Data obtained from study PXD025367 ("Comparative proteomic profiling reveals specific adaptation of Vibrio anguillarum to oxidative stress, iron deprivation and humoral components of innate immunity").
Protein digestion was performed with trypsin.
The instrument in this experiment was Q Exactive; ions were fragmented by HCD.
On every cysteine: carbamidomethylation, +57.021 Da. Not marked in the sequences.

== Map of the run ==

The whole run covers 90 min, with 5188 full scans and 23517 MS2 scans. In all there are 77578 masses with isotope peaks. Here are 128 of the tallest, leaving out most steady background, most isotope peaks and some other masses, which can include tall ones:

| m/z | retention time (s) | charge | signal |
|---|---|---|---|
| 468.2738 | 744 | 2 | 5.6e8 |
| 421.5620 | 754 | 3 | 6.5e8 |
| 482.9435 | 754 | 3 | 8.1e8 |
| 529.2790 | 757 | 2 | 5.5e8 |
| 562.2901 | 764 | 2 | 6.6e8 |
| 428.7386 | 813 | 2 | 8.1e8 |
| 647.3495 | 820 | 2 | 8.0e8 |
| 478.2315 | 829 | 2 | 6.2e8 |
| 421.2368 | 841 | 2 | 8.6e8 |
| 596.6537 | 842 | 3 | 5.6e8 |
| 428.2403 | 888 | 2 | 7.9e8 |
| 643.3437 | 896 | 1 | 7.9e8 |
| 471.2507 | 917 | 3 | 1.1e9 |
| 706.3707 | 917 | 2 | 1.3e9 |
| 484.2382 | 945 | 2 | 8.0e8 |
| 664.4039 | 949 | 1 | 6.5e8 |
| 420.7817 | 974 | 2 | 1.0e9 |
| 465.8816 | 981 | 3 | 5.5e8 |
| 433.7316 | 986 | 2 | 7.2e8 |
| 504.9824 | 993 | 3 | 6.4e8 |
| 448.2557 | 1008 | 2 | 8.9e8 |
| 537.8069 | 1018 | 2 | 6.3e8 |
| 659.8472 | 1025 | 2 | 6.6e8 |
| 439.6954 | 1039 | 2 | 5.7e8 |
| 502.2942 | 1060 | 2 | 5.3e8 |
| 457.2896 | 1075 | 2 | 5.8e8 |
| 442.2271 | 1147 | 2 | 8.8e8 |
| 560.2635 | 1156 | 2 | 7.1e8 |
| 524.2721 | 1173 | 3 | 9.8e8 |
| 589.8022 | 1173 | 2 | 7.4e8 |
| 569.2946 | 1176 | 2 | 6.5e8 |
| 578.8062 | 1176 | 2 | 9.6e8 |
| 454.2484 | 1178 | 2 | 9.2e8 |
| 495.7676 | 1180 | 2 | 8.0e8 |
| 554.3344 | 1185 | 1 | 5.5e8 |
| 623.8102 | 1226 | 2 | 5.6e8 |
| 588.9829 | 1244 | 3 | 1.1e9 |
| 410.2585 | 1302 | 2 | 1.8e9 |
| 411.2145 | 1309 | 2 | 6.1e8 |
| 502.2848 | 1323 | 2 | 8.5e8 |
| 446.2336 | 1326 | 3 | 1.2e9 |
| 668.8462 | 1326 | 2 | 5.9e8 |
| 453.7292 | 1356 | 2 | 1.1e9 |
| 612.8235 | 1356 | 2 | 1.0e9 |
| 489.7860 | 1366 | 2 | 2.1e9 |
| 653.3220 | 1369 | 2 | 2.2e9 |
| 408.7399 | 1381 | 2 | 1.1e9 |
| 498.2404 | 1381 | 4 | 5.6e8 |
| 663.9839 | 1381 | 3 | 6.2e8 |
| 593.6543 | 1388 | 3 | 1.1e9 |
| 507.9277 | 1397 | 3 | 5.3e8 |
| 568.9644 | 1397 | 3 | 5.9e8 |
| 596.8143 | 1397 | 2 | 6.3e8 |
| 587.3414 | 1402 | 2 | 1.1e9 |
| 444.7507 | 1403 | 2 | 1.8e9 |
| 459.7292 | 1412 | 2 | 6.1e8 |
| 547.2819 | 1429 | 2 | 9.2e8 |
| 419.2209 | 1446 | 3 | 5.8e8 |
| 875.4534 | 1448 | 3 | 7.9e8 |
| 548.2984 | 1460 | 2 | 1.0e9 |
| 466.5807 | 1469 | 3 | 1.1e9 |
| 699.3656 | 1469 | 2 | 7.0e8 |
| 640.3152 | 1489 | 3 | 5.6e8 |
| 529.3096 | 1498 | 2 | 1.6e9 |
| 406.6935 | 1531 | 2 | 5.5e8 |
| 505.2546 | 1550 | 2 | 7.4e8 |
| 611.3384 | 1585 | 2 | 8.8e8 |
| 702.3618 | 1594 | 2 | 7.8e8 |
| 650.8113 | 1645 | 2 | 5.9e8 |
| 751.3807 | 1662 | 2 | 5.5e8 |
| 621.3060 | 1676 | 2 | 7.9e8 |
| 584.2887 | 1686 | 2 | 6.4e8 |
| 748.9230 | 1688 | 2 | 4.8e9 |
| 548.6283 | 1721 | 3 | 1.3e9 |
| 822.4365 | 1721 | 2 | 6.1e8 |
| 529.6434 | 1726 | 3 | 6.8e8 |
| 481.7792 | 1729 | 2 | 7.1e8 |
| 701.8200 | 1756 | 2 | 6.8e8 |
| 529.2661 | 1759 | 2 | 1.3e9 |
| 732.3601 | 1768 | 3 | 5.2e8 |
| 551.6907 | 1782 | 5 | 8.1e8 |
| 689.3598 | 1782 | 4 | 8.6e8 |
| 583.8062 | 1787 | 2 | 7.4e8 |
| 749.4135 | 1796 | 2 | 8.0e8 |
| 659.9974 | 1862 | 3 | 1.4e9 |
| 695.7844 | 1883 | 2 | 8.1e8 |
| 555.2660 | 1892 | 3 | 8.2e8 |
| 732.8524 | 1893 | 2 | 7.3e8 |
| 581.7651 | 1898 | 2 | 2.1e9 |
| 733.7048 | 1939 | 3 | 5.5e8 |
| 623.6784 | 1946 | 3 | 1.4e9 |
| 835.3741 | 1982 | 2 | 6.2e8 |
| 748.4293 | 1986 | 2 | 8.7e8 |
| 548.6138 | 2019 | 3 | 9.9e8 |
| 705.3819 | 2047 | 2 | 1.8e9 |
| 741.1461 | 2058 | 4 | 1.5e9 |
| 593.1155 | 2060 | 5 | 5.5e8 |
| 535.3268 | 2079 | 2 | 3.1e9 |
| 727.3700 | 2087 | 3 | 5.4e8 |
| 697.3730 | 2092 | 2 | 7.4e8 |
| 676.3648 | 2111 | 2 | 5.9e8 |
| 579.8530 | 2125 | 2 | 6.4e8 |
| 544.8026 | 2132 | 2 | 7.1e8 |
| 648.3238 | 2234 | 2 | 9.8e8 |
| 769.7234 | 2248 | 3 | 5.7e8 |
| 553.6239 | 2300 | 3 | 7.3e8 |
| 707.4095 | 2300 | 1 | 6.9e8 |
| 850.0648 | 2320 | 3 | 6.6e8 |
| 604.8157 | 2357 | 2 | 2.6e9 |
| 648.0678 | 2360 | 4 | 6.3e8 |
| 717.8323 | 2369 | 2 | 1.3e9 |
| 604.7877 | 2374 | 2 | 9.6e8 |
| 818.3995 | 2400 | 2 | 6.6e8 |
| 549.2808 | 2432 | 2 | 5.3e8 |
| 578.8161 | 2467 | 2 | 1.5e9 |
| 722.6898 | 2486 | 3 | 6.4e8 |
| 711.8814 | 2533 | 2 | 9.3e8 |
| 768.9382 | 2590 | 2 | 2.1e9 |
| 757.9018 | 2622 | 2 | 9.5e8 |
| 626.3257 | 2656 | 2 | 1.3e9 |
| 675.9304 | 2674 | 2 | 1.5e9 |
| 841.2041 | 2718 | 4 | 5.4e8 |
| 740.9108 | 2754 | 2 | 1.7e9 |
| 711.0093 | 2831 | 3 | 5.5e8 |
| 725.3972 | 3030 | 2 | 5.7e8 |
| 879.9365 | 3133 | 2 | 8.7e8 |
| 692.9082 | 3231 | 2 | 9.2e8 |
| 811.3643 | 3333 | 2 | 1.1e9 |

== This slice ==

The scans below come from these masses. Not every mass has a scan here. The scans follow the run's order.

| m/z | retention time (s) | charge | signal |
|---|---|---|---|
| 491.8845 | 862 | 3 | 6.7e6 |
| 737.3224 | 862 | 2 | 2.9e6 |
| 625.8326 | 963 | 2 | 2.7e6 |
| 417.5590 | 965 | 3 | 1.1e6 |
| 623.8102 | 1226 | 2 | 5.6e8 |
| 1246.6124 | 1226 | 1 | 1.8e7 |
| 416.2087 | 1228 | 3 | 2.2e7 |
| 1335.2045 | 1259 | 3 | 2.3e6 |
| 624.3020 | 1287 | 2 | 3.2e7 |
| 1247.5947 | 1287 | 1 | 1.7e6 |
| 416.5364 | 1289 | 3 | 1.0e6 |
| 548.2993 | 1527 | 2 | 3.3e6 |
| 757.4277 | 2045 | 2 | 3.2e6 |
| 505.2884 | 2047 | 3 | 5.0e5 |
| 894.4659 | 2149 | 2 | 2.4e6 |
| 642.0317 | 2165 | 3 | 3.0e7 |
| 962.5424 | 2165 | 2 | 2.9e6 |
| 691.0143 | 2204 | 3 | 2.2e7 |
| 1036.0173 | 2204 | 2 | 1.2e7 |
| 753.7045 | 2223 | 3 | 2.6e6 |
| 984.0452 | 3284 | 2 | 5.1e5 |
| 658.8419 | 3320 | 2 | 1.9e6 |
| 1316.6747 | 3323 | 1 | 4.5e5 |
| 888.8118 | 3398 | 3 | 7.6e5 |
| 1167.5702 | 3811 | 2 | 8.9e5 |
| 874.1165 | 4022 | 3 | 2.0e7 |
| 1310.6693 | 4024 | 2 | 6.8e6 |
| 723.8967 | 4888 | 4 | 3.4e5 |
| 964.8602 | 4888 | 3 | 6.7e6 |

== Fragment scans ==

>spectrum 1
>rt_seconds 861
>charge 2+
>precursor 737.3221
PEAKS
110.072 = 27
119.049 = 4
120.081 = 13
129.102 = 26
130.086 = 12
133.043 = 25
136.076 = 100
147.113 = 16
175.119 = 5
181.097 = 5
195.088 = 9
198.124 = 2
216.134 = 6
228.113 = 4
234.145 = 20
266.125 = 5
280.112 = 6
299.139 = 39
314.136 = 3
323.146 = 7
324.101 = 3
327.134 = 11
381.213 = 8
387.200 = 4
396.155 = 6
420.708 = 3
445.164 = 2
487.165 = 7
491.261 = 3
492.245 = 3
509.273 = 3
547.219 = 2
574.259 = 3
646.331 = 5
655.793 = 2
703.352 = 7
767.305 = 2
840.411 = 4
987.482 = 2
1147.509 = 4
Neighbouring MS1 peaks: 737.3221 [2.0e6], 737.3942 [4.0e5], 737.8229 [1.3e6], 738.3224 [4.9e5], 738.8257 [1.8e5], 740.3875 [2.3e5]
Call: YYCFHGHQFSK
Confidence: 0.99
Also possible: n/a
Peaks accounted for:
  136.076 immonium Y
  299.139 a(2)
  110.072 immonium H
  129.102 y(1)-18
  133.043 immonium C(cam)
  234.145 y(2)
  147.113 y(1)
  120.081 immonium F
  130.086 y(1)-17
  327.134 b(2)
  195.088 int HG
  381.213 y(3)
  487.165 b(3)
  703.352 y(6)
  323.146 int GHQ
  216.134 y(2)-18
  266.125 int HQ
  646.331 y(5)
  840.411 y(7)
  1147.509 y(9)
  420.708 y(7)^2+
  324.101 int YC
  491.261 y(4)-18
  509.273 y(4)
  492.245 y(4)-17
  574.259 y(9)^2+
  445.164 int CFH
  987.482 y(8)
  655.793 y(10)^2+
  547.219 b(8)^2+

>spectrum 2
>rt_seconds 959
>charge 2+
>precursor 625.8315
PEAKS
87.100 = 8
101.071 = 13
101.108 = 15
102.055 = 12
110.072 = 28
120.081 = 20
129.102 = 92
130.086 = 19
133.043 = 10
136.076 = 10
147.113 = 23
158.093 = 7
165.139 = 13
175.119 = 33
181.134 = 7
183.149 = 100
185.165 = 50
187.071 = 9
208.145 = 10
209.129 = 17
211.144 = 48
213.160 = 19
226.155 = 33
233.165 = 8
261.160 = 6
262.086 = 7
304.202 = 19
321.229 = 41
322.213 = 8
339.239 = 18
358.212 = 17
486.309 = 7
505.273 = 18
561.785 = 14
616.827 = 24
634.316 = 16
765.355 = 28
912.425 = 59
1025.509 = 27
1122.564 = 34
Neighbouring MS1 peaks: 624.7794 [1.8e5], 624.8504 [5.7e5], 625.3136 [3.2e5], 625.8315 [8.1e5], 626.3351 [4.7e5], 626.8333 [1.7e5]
Call: KPIFMETTQR
Confidence: 0.99
Also possible: n/a
Peaks accounted for:
  183.149 int PI-28
  912.425 y(7)
  211.144 int PI
  321.229 b(3)-18
  1122.564 y(9)
  175.119 y(1)
  226.155 b(2)
  765.355 y(6)
  1025.509 y(8)
  616.827 prec-18^2+
  120.081 immonium F
  339.239 b(3)
  505.273 y(4)
  358.212 int PIF
  209.129 b(2)-17
  634.316 y(5)
  101.108 a(1)
  561.785 y(9)^2+
  101.071 immonium Q
  102.055 immonium E
  208.145 b(2)-18
  322.213 b(3)-17
  233.165 int IF-28
  158.093 y(1)-17
  486.309 b(4)
  261.160 int IF

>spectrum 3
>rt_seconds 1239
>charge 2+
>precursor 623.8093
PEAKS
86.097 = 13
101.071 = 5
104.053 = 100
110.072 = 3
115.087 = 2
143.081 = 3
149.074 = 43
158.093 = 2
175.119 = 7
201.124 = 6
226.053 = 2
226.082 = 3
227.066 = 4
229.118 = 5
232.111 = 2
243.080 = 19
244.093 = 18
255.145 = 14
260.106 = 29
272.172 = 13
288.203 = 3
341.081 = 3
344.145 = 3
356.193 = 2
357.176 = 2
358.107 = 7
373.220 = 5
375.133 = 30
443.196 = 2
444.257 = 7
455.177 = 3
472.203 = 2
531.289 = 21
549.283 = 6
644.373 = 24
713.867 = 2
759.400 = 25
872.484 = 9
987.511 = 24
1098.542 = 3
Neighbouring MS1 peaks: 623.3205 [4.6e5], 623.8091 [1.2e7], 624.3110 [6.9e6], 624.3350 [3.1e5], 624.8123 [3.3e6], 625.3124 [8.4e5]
Call: MQDIDLSATPR
Confidence: 0.99
Also possible: n/a
Peaks accounted for:
  104.053 immonium M
  375.133 b(3)
  260.106 b(2)
  759.400 y(7)
  987.511 y(9)
  644.373 y(6)
  531.289 y(5)
  243.080 b(2)-17
  244.093 int QD
  255.145 y(2)-17
  272.172 y(2)
  86.097 immonium L/I
  872.484 y(8)
  444.257 y(4)
  358.107 b(3)-17
  175.119 y(1)
  549.283 y(10)-18^2+
  201.124 int LS
  373.220 y(3)
  229.118 int DI
  101.071 immonium Q
  344.145 int DID
  1098.542 y(10)-17
  356.193 y(3)-17
  357.176 int QDI
  232.111 a(2)
  472.203 int QDID
  158.093 y(1)-17

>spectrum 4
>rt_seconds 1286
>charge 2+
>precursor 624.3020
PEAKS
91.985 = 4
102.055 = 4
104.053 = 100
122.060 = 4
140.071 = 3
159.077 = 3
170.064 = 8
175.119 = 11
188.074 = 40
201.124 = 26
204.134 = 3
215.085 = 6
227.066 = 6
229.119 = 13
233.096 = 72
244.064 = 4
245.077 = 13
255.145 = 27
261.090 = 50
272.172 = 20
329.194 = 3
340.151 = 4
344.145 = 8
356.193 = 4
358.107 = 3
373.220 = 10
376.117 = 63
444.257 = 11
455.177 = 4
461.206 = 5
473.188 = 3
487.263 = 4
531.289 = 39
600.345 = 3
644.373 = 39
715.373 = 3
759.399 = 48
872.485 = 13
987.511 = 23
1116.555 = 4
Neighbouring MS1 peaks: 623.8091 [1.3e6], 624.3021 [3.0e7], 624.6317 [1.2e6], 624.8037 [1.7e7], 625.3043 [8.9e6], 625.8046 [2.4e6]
Against scan 3, the neutral mass is about 0.99 Da heavier. Shared peaks include that scan's y(2), y(3), y(4), y(5), y(6), y(7), y(8) and y(9). Shifted by that mass: scan 3's b(2) to 261.090, b(3) to 376.117.
Call: MQ[Deamidated]DIDLSATPR
Confidence: 0.99
Also possible: n/a
Peaks accounted for:
  104.053 immonium M
  233.096 a(2)
  376.117 b(3)
  261.090 b(2)
  759.399 y(7)
  531.289 y(5)
  644.373 y(6)
  255.145 y(2)-17
  201.124 int LS
  987.511 y(9)
  272.172 y(2)
  872.485 y(8)
  229.119 int DI
  245.077 int Q[Deamidated]D
  444.257 y(4)
  175.119 y(1)
  373.220 y(3)
  344.145 int DID
  244.064 b(2)-17
  356.193 y(3)-17
  1116.555 y(10)
  358.107 b(3)-18
  159.077 int SA
  473.188 int Q[Deamidated]DID

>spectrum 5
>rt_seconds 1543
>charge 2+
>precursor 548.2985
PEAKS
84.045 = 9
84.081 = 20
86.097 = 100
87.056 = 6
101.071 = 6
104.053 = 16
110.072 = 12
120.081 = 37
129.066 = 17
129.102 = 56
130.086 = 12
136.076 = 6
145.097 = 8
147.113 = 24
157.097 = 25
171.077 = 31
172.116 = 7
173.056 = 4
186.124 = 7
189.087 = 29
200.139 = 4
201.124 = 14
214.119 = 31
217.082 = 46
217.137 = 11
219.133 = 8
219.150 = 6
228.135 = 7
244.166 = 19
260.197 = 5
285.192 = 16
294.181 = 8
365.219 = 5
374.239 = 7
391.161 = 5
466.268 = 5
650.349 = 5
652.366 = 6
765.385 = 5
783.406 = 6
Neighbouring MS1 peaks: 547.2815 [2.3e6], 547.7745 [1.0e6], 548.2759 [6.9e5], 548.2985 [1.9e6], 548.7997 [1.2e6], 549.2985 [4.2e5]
Call: VGGVMSVTAFK
Confidence: 0.99
Also possible: n/a
Peaks accounted for:
  129.102 a(2)
  120.081 immonium F
  214.119 b(3)
  157.097 b(2)
  147.113 y(1)
  84.081 immonium K-17
  104.053 immonium M
  130.086 y(1)-17
  294.181 y(2)
  186.124 a(3)
  783.406 y(7)
  652.366 y(6)
  365.219 y(3)
  466.268 y(4)

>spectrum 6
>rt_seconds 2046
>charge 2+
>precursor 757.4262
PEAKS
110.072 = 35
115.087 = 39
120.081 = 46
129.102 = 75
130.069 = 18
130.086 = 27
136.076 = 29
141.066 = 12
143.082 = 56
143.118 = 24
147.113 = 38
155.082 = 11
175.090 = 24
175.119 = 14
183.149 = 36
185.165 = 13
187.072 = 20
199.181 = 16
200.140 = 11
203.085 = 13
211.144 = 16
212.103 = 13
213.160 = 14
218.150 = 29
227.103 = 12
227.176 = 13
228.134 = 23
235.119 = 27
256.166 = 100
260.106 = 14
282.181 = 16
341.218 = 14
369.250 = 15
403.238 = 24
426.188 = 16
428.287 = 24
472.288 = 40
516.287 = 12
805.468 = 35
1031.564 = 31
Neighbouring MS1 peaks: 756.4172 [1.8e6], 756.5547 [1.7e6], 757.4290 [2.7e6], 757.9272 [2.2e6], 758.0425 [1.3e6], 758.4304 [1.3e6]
Call: [Carbamyl]-VILNPEPHVPLSR
Confidence: 0.85
Also possible: n/a
Peaks accounted for:
  256.166 b(2)
  143.082 b(1)
  472.288 y(4)
  115.087 a(1)
  110.072 immonium H
  805.468 y(7)
  1031.564 y(9)
  403.238 y(7)^2+
  369.250 b(3)
  175.119 y(1)
  341.218 int ILN
  516.287 y(9)^2+

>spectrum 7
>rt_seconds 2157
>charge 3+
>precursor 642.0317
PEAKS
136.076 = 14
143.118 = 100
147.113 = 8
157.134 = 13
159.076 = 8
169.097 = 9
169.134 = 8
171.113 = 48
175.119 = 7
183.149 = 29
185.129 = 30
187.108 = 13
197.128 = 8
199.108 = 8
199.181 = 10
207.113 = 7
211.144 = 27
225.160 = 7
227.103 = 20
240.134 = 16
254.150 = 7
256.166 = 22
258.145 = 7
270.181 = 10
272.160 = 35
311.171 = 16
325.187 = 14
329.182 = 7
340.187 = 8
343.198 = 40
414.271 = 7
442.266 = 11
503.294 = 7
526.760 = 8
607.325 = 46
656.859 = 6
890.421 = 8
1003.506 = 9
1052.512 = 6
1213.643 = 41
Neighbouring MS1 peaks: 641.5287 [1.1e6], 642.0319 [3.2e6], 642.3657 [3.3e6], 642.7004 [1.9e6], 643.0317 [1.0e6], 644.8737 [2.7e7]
Call: GIVSALAVPLLEEENNKK
Confidence: 0.90
Also possible: n/a
Peaks accounted for:
  143.118 a(2)
  171.113 b(2)
  607.325 y(10)^2+
  1213.643 y(10)
  343.198 int SALA
  272.160 int SAL
  185.129 int AL
  183.149 int PL-28
  211.144 int PL
  256.166 int ALA
  240.134 int VSA-18
  187.108 int VS
  157.134 int AL-28
  270.181 b(3)
  169.097 int VS-18
  1003.506 y(8)
  890.421 y(7)
  147.113 y(1)
  169.134 int VP-28
  197.128 int VP
  159.076 int SA
  254.150 int SAL-18
  258.145 int VSA
  503.294 y(4)
  656.859 y(11)^2+

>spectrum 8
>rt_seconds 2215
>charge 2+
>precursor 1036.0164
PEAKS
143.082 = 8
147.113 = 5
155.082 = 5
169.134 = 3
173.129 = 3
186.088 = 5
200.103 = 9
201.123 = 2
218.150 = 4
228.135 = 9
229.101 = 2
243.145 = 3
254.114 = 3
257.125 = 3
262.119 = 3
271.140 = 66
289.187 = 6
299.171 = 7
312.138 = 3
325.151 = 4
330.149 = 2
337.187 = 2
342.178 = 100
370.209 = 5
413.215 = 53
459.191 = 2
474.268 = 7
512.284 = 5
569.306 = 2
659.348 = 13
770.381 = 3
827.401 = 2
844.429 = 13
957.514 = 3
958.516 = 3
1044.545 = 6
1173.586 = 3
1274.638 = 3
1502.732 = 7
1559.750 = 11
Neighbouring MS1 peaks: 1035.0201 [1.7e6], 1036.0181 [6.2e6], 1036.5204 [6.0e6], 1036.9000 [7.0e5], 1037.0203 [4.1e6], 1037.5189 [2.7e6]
Call: VQAAVGPM[Oxidation]TENLGQGQGQAAK
Confidence: 0.99
Also possible: n/a
Peaks accounted for:
  271.140 int QAA
  413.215 int NLGQ
  844.429 y(9)
  659.348 y(7)
  228.135 b(2)
  474.268 y(5)
  299.171 b(3)
  289.187 y(3)
  370.209 b(4)
  147.113 y(1)
  218.150 y(2)
  958.516 y(10) 13C
  957.514 y(10)
  257.125 int GQA
  770.381 b(8)
  201.123 y(2)-17
  827.401 y(9)-17

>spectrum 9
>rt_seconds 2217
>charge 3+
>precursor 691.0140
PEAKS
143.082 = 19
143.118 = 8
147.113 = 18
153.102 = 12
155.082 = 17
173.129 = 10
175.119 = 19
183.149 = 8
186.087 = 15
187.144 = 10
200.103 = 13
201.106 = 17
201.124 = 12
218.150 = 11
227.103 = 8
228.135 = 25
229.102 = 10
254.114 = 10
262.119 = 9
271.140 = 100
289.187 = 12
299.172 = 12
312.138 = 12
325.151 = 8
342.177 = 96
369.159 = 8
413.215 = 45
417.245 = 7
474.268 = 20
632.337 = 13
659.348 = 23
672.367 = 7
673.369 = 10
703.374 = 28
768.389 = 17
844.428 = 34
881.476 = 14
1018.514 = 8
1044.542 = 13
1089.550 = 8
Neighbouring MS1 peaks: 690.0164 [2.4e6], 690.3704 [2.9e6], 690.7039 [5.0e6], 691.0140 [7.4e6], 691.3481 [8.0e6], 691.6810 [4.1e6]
Same neutral mass as scan 8, at another charge and at about the same time. The peaks in common include scan 8's b(2), b(3), y(1), y(2), y(3), y(5), y(7) and y(9).
Call: VQAAVGPM[Oxidation]TENLGQGQGQAAK
Confidence: 0.90
Also possible: n/a
Peaks accounted for:
  271.140 int QAA
  413.215 int NLGQ
  844.428 y(9)
  228.135 b(2)
  659.348 y(7)
  474.268 y(5)
  147.113 y(1)
  299.172 b(3)
  201.124 y(2)-17
  289.187 y(3)
  218.150 y(2)
  417.245 y(4)

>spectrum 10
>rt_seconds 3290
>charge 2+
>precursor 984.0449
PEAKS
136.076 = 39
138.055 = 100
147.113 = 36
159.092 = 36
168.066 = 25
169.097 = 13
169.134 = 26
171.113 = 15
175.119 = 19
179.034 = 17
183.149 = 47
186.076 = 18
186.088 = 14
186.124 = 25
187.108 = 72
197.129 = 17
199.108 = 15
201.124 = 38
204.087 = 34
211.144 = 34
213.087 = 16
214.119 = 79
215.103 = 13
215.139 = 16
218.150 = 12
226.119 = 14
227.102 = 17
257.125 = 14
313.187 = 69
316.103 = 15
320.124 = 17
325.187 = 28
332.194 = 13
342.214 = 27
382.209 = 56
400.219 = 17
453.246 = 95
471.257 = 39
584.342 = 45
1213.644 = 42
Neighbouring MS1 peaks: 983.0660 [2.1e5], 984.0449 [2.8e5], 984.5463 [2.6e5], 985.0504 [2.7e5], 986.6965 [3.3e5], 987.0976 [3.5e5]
Call: [Carbamyl]-GIVSALAVPLLEEENNKK
Confidence: 0.40
Also possible: n/a
Peaks accounted for:
  453.246 b(5)-18
  214.119 b(2)
  313.187 b(3)
  382.209 b(4)-18
  584.342 b(6)
  1213.644 y(10)
  471.257 b(5)
  147.113 y(1)
  186.124 a(2)
  400.219 b(4)

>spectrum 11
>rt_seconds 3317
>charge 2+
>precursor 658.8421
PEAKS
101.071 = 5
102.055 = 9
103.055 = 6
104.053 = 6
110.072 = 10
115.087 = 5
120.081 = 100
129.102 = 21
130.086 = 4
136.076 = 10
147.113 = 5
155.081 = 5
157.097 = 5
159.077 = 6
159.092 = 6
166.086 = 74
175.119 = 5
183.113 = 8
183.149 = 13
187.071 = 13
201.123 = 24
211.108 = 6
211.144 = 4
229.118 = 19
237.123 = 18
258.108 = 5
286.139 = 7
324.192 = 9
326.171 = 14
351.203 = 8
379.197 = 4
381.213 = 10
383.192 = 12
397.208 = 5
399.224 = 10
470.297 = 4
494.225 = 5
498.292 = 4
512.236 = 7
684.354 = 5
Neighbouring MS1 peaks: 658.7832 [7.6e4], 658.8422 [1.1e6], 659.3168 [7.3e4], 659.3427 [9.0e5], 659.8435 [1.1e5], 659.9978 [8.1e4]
Call: EVLGVEGPIDAAF
Confidence: 0.99
Also possible: n/a
Peaks accounted for:
  120.081 immonium F
  166.086 y(1)
  201.123 a(2)
  129.102 int GV-28
  229.118 b(2)
  237.123 y(2)
  326.171 int PID
  183.149 int PI-28
  187.071 int EG
  383.192 int VEGP
  381.213 b(4)-18
  399.224 b(4)
  102.055 a(1)
  324.192 b(3)-18
  286.139 int GVE
  211.108 b(2)-18
  159.077 int EG-28
  258.108 int DAA
  157.097 int GV
  155.081 int GP
  397.208 int EGPI
  684.354 b(7)
  498.292 b(5)
  211.144 int PI
  470.297 a(5)

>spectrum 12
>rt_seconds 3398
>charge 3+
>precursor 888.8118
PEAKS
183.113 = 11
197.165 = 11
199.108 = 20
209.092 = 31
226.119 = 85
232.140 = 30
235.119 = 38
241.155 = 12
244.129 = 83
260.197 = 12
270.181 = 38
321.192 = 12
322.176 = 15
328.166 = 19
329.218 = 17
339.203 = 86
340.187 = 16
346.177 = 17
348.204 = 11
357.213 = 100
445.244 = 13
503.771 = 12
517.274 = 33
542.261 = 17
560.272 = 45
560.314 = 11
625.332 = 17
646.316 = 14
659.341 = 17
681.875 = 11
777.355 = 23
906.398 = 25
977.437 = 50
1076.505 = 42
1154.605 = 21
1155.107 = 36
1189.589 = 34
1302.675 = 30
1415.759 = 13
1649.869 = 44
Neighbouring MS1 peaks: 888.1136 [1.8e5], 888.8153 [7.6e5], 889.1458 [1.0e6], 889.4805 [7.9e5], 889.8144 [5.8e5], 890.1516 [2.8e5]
Call: DKLPTFVDVPHLLLVAEMEGVEGR
Confidence: 0.99
Also possible: n/a
Peaks accounted for:
  357.213 b(3)
  339.203 b(3)-18
  226.119 b(2)-18
  244.129 b(2)
  977.437 y(9)
  560.272 int PTFVD
  1649.869 y(15)
  1076.505 y(10)
  235.119 int PH
  1155.107 y(21)^2+ 13C
  1189.589 y(11)
  517.274 y(5)
  232.140 y(2)
  1302.675 y(12)
  906.398 y(8)
  777.355 y(7)
  1154.605 y(21)^2+
  199.108 int PT
  328.166 int PTF-18
  329.218 a(3)
  659.341 int PTFVDV
  346.177 int PTF
  625.332 b(11)^2+
  340.187 b(3)-17
  646.316 y(6)
  1415.759 y(13)
  445.244 int PTFV
  348.204 int PHL
  681.875 b(12)^2+

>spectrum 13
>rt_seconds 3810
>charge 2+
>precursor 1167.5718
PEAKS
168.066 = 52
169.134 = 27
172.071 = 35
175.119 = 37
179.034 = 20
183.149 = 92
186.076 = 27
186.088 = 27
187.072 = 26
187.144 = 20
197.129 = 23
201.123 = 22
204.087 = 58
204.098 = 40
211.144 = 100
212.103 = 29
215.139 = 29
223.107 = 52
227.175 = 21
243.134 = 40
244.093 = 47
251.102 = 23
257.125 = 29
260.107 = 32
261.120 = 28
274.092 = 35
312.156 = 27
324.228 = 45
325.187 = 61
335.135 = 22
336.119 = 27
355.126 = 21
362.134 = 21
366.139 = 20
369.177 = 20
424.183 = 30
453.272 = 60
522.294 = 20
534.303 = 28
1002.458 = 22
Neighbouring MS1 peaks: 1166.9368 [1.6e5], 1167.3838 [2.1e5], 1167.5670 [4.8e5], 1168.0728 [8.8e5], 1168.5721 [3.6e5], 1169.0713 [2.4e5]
Call: MQGSLEDQIIAANPLLESYGNA
Confidence: 0.60
Also possible: n/a
Peaks accounted for:
  244.093 y(3)-17
  204.098 y(2)
  260.107 b(2)
  424.183 y(4)
  261.120 y(3)
  186.088 y(2)-18
  187.072 y(2)-17
  1002.458 b(9)

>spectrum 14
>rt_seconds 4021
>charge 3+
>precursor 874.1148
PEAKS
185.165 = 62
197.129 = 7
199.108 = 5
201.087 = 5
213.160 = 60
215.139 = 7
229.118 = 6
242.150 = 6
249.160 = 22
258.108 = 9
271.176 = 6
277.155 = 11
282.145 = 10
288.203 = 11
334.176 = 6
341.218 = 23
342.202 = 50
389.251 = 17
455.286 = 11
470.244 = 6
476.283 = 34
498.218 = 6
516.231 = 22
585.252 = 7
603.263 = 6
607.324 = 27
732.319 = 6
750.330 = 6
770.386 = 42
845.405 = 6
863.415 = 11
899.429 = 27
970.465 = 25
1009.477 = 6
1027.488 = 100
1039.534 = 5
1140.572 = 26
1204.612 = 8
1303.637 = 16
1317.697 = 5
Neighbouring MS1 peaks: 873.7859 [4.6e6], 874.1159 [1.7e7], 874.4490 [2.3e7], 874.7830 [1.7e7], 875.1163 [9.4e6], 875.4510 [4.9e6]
Call: LVQ[Deamidated]LPTTTDSFLYLGAEYMSTIR
Confidence: 0.98
Also possible: n/a
Peaks accounted for:
  1027.488 y(9)
  185.165 a(2)
  213.160 b(2)
  342.202 b(3)
  770.386 y(6)
  476.283 y(4)
  607.324 y(5)
  899.429 y(7)
  1140.572 y(10)
  970.465 y(8)
  516.231 int PTTTD
  249.160 int LY-28
  389.251 y(3)
  1303.637 y(11)
  455.286 b(4)
  277.155 int LY
  288.203 y(2)
  258.108 int GAE
  1204.612 b(11)
  215.139 int TI
  197.129 int TI-18
  271.176 y(2)-17
  242.150 int LGA
  334.176 int YLG
  229.118 int VQ[Deamidated]
  1009.477 y(9)-18
  603.263 int PTTTDS
  1039.534 b(10)-18
  1317.697 b(12)
  201.087 int AE
  199.108 int PT

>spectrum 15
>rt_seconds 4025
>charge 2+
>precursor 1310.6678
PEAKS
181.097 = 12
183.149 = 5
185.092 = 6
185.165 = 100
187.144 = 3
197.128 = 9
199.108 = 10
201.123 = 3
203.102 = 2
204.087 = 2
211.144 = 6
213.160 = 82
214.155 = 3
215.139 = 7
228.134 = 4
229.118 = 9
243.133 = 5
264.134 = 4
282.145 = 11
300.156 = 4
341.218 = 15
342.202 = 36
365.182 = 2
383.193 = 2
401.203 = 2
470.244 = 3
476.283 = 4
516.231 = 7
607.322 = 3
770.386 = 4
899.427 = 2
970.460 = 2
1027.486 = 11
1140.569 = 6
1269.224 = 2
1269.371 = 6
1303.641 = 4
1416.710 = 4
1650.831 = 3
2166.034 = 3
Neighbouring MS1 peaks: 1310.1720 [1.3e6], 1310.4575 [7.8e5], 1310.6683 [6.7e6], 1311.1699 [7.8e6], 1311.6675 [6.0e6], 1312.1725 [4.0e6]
Same neutral mass as scan 14, in a different charge state and at about the same time. Recurring here: scan 14's y(4), y(5), y(6), y(7), y(8), y(9), y(10) and y(11).
Call: LVQ[Deamidated]LPTTTDSFLYLGAEYMSTIR
Confidence: 0.85
Also possible: LVQLPTTTDSFLYLGAEYMSTIR as its M+1 isotope (prob. 0.15)
The 1 Da shift has two readings: isotope or deamidation.
Peaks accounted for (first sequence):
  185.165 a(2)
  213.160 b(2)
  342.202 b(3)
  181.097 int PT-18
  282.145 int PTT-18
  1027.486 y(9)
  199.108 int PT
  197.128 int TI-18
  229.118 int VQ[Deamidated]
  215.139 int TI
  516.231 int PTTTD
  185.092 int TT-18
  1140.569 y(10)
  211.144 int LP
  243.133 int Q[Deamidated]L
  183.149 int LP-28
  476.283 y(4)
  770.386 y(6)
  300.156 int PTT
  1416.710 y(12)
  1303.641 y(11)
  607.322 y(5)
  2166.034 y(19)
  201.123 int VQ[Deamidated]-28
  187.144 int TI-28
  970.460 y(8)
  401.203 int PTTT
  899.427 y(7)
  203.102 int TT

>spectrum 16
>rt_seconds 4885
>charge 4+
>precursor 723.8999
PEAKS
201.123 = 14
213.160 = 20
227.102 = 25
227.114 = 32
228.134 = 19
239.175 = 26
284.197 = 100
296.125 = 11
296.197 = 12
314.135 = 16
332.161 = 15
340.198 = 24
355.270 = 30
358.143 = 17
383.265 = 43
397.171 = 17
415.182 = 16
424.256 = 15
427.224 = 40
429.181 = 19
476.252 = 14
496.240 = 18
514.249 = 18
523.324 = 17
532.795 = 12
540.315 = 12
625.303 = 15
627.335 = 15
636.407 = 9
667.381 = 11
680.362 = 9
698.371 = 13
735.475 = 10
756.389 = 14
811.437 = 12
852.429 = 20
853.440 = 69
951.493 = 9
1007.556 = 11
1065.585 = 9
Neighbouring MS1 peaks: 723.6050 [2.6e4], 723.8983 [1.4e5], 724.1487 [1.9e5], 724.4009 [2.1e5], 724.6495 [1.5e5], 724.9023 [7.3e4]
Call: LAVVPEMAPVVQVLVYSMLPSETVIAH
Confidence: 0.90
Also possible: n/a
Peaks accounted for:
  284.197 b(3)
  853.440 y(8)
  383.265 b(4)
  427.224 y(8)^2+
  227.114 y(2)
  355.270 a(4)
  227.102 int PE
  340.198 y(3)
  213.160 int VL
  429.181 int PEMA
  228.134 int VQ
  514.249 int PSETV
  358.143 int PEM
  523.324 int PVVQV
  314.135 int PSE
  415.182 int PSET
  625.303 int PEMAPV
  627.335 int PSETVI
  332.161 int SML
  424.256 int PVVQ
  756.389 y(7)
  201.123 int TV
  296.197 int VVP
  540.315 y(5)
  811.437 b(8)
  296.125 int PSE-18
  1007.556 b(10)
  636.407 int PVVQVL

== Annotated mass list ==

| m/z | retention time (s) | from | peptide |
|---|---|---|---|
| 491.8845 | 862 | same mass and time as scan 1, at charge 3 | YYCFHGHQFSK |
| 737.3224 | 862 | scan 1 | YYCFHGHQFSK |
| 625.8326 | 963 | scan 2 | KPIFMETTQR |
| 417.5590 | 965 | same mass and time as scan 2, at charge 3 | KPIFMETTQR |
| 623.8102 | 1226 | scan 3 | MQDIDLSATPR |
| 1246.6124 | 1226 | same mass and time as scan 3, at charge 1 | MQDIDLSATPR |
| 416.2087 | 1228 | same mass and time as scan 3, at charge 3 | MQDIDLSATPR |
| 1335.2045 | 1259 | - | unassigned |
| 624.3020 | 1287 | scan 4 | MQ[Deamidated]DIDLSATPR |
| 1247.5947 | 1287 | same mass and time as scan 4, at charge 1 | MQ[Deamidated]DIDLSATPR |
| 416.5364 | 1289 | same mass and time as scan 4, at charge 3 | MQ[Deamidated]DIDLSATPR |
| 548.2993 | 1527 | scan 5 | VGGVMSVTAFK |
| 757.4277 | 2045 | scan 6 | [Carbamyl]-VILNPEPHVPLSR |
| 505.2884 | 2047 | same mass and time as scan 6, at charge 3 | [Carbamyl]-VILNPEPHVPLSR |
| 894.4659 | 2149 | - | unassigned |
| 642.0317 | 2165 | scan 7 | GIVSALAVPLLEEENNKK |
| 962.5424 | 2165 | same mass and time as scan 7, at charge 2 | GIVSALAVPLLEEENNKK |
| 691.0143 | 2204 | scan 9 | VQAAVGPM[Oxidation]TENLGQGQGQAAK |
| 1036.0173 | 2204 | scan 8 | VQAAVGPM[Oxidation]TENLGQGQGQAAK |
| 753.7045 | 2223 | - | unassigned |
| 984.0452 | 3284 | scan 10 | [Carbamyl]-GIVSALAVPLLEEENNKK (only a guess) |
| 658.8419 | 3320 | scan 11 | EVLGVEGPIDAAF |
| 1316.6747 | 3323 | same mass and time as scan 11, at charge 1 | EVLGVEGPIDAAF |
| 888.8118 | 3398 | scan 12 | DKLPTFVDVPHLLLVAEMEGVEGR |
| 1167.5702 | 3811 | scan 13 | MQGSLEDQIIAANPLLESYGNA (uncertain) |
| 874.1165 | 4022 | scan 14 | LVQ[Deamidated]LPTTTDSFLYLGAEYMSTIR |
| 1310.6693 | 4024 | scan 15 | LVQ[Deamidated]LPTTTDSFLYLGAEYMSTIR |
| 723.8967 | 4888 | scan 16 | LAVVPEMAPVVQVLVYSMLPSETVIAH |
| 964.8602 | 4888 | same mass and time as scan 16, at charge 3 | LAVVPEMAPVVQVLVYSMLPSETVIAH |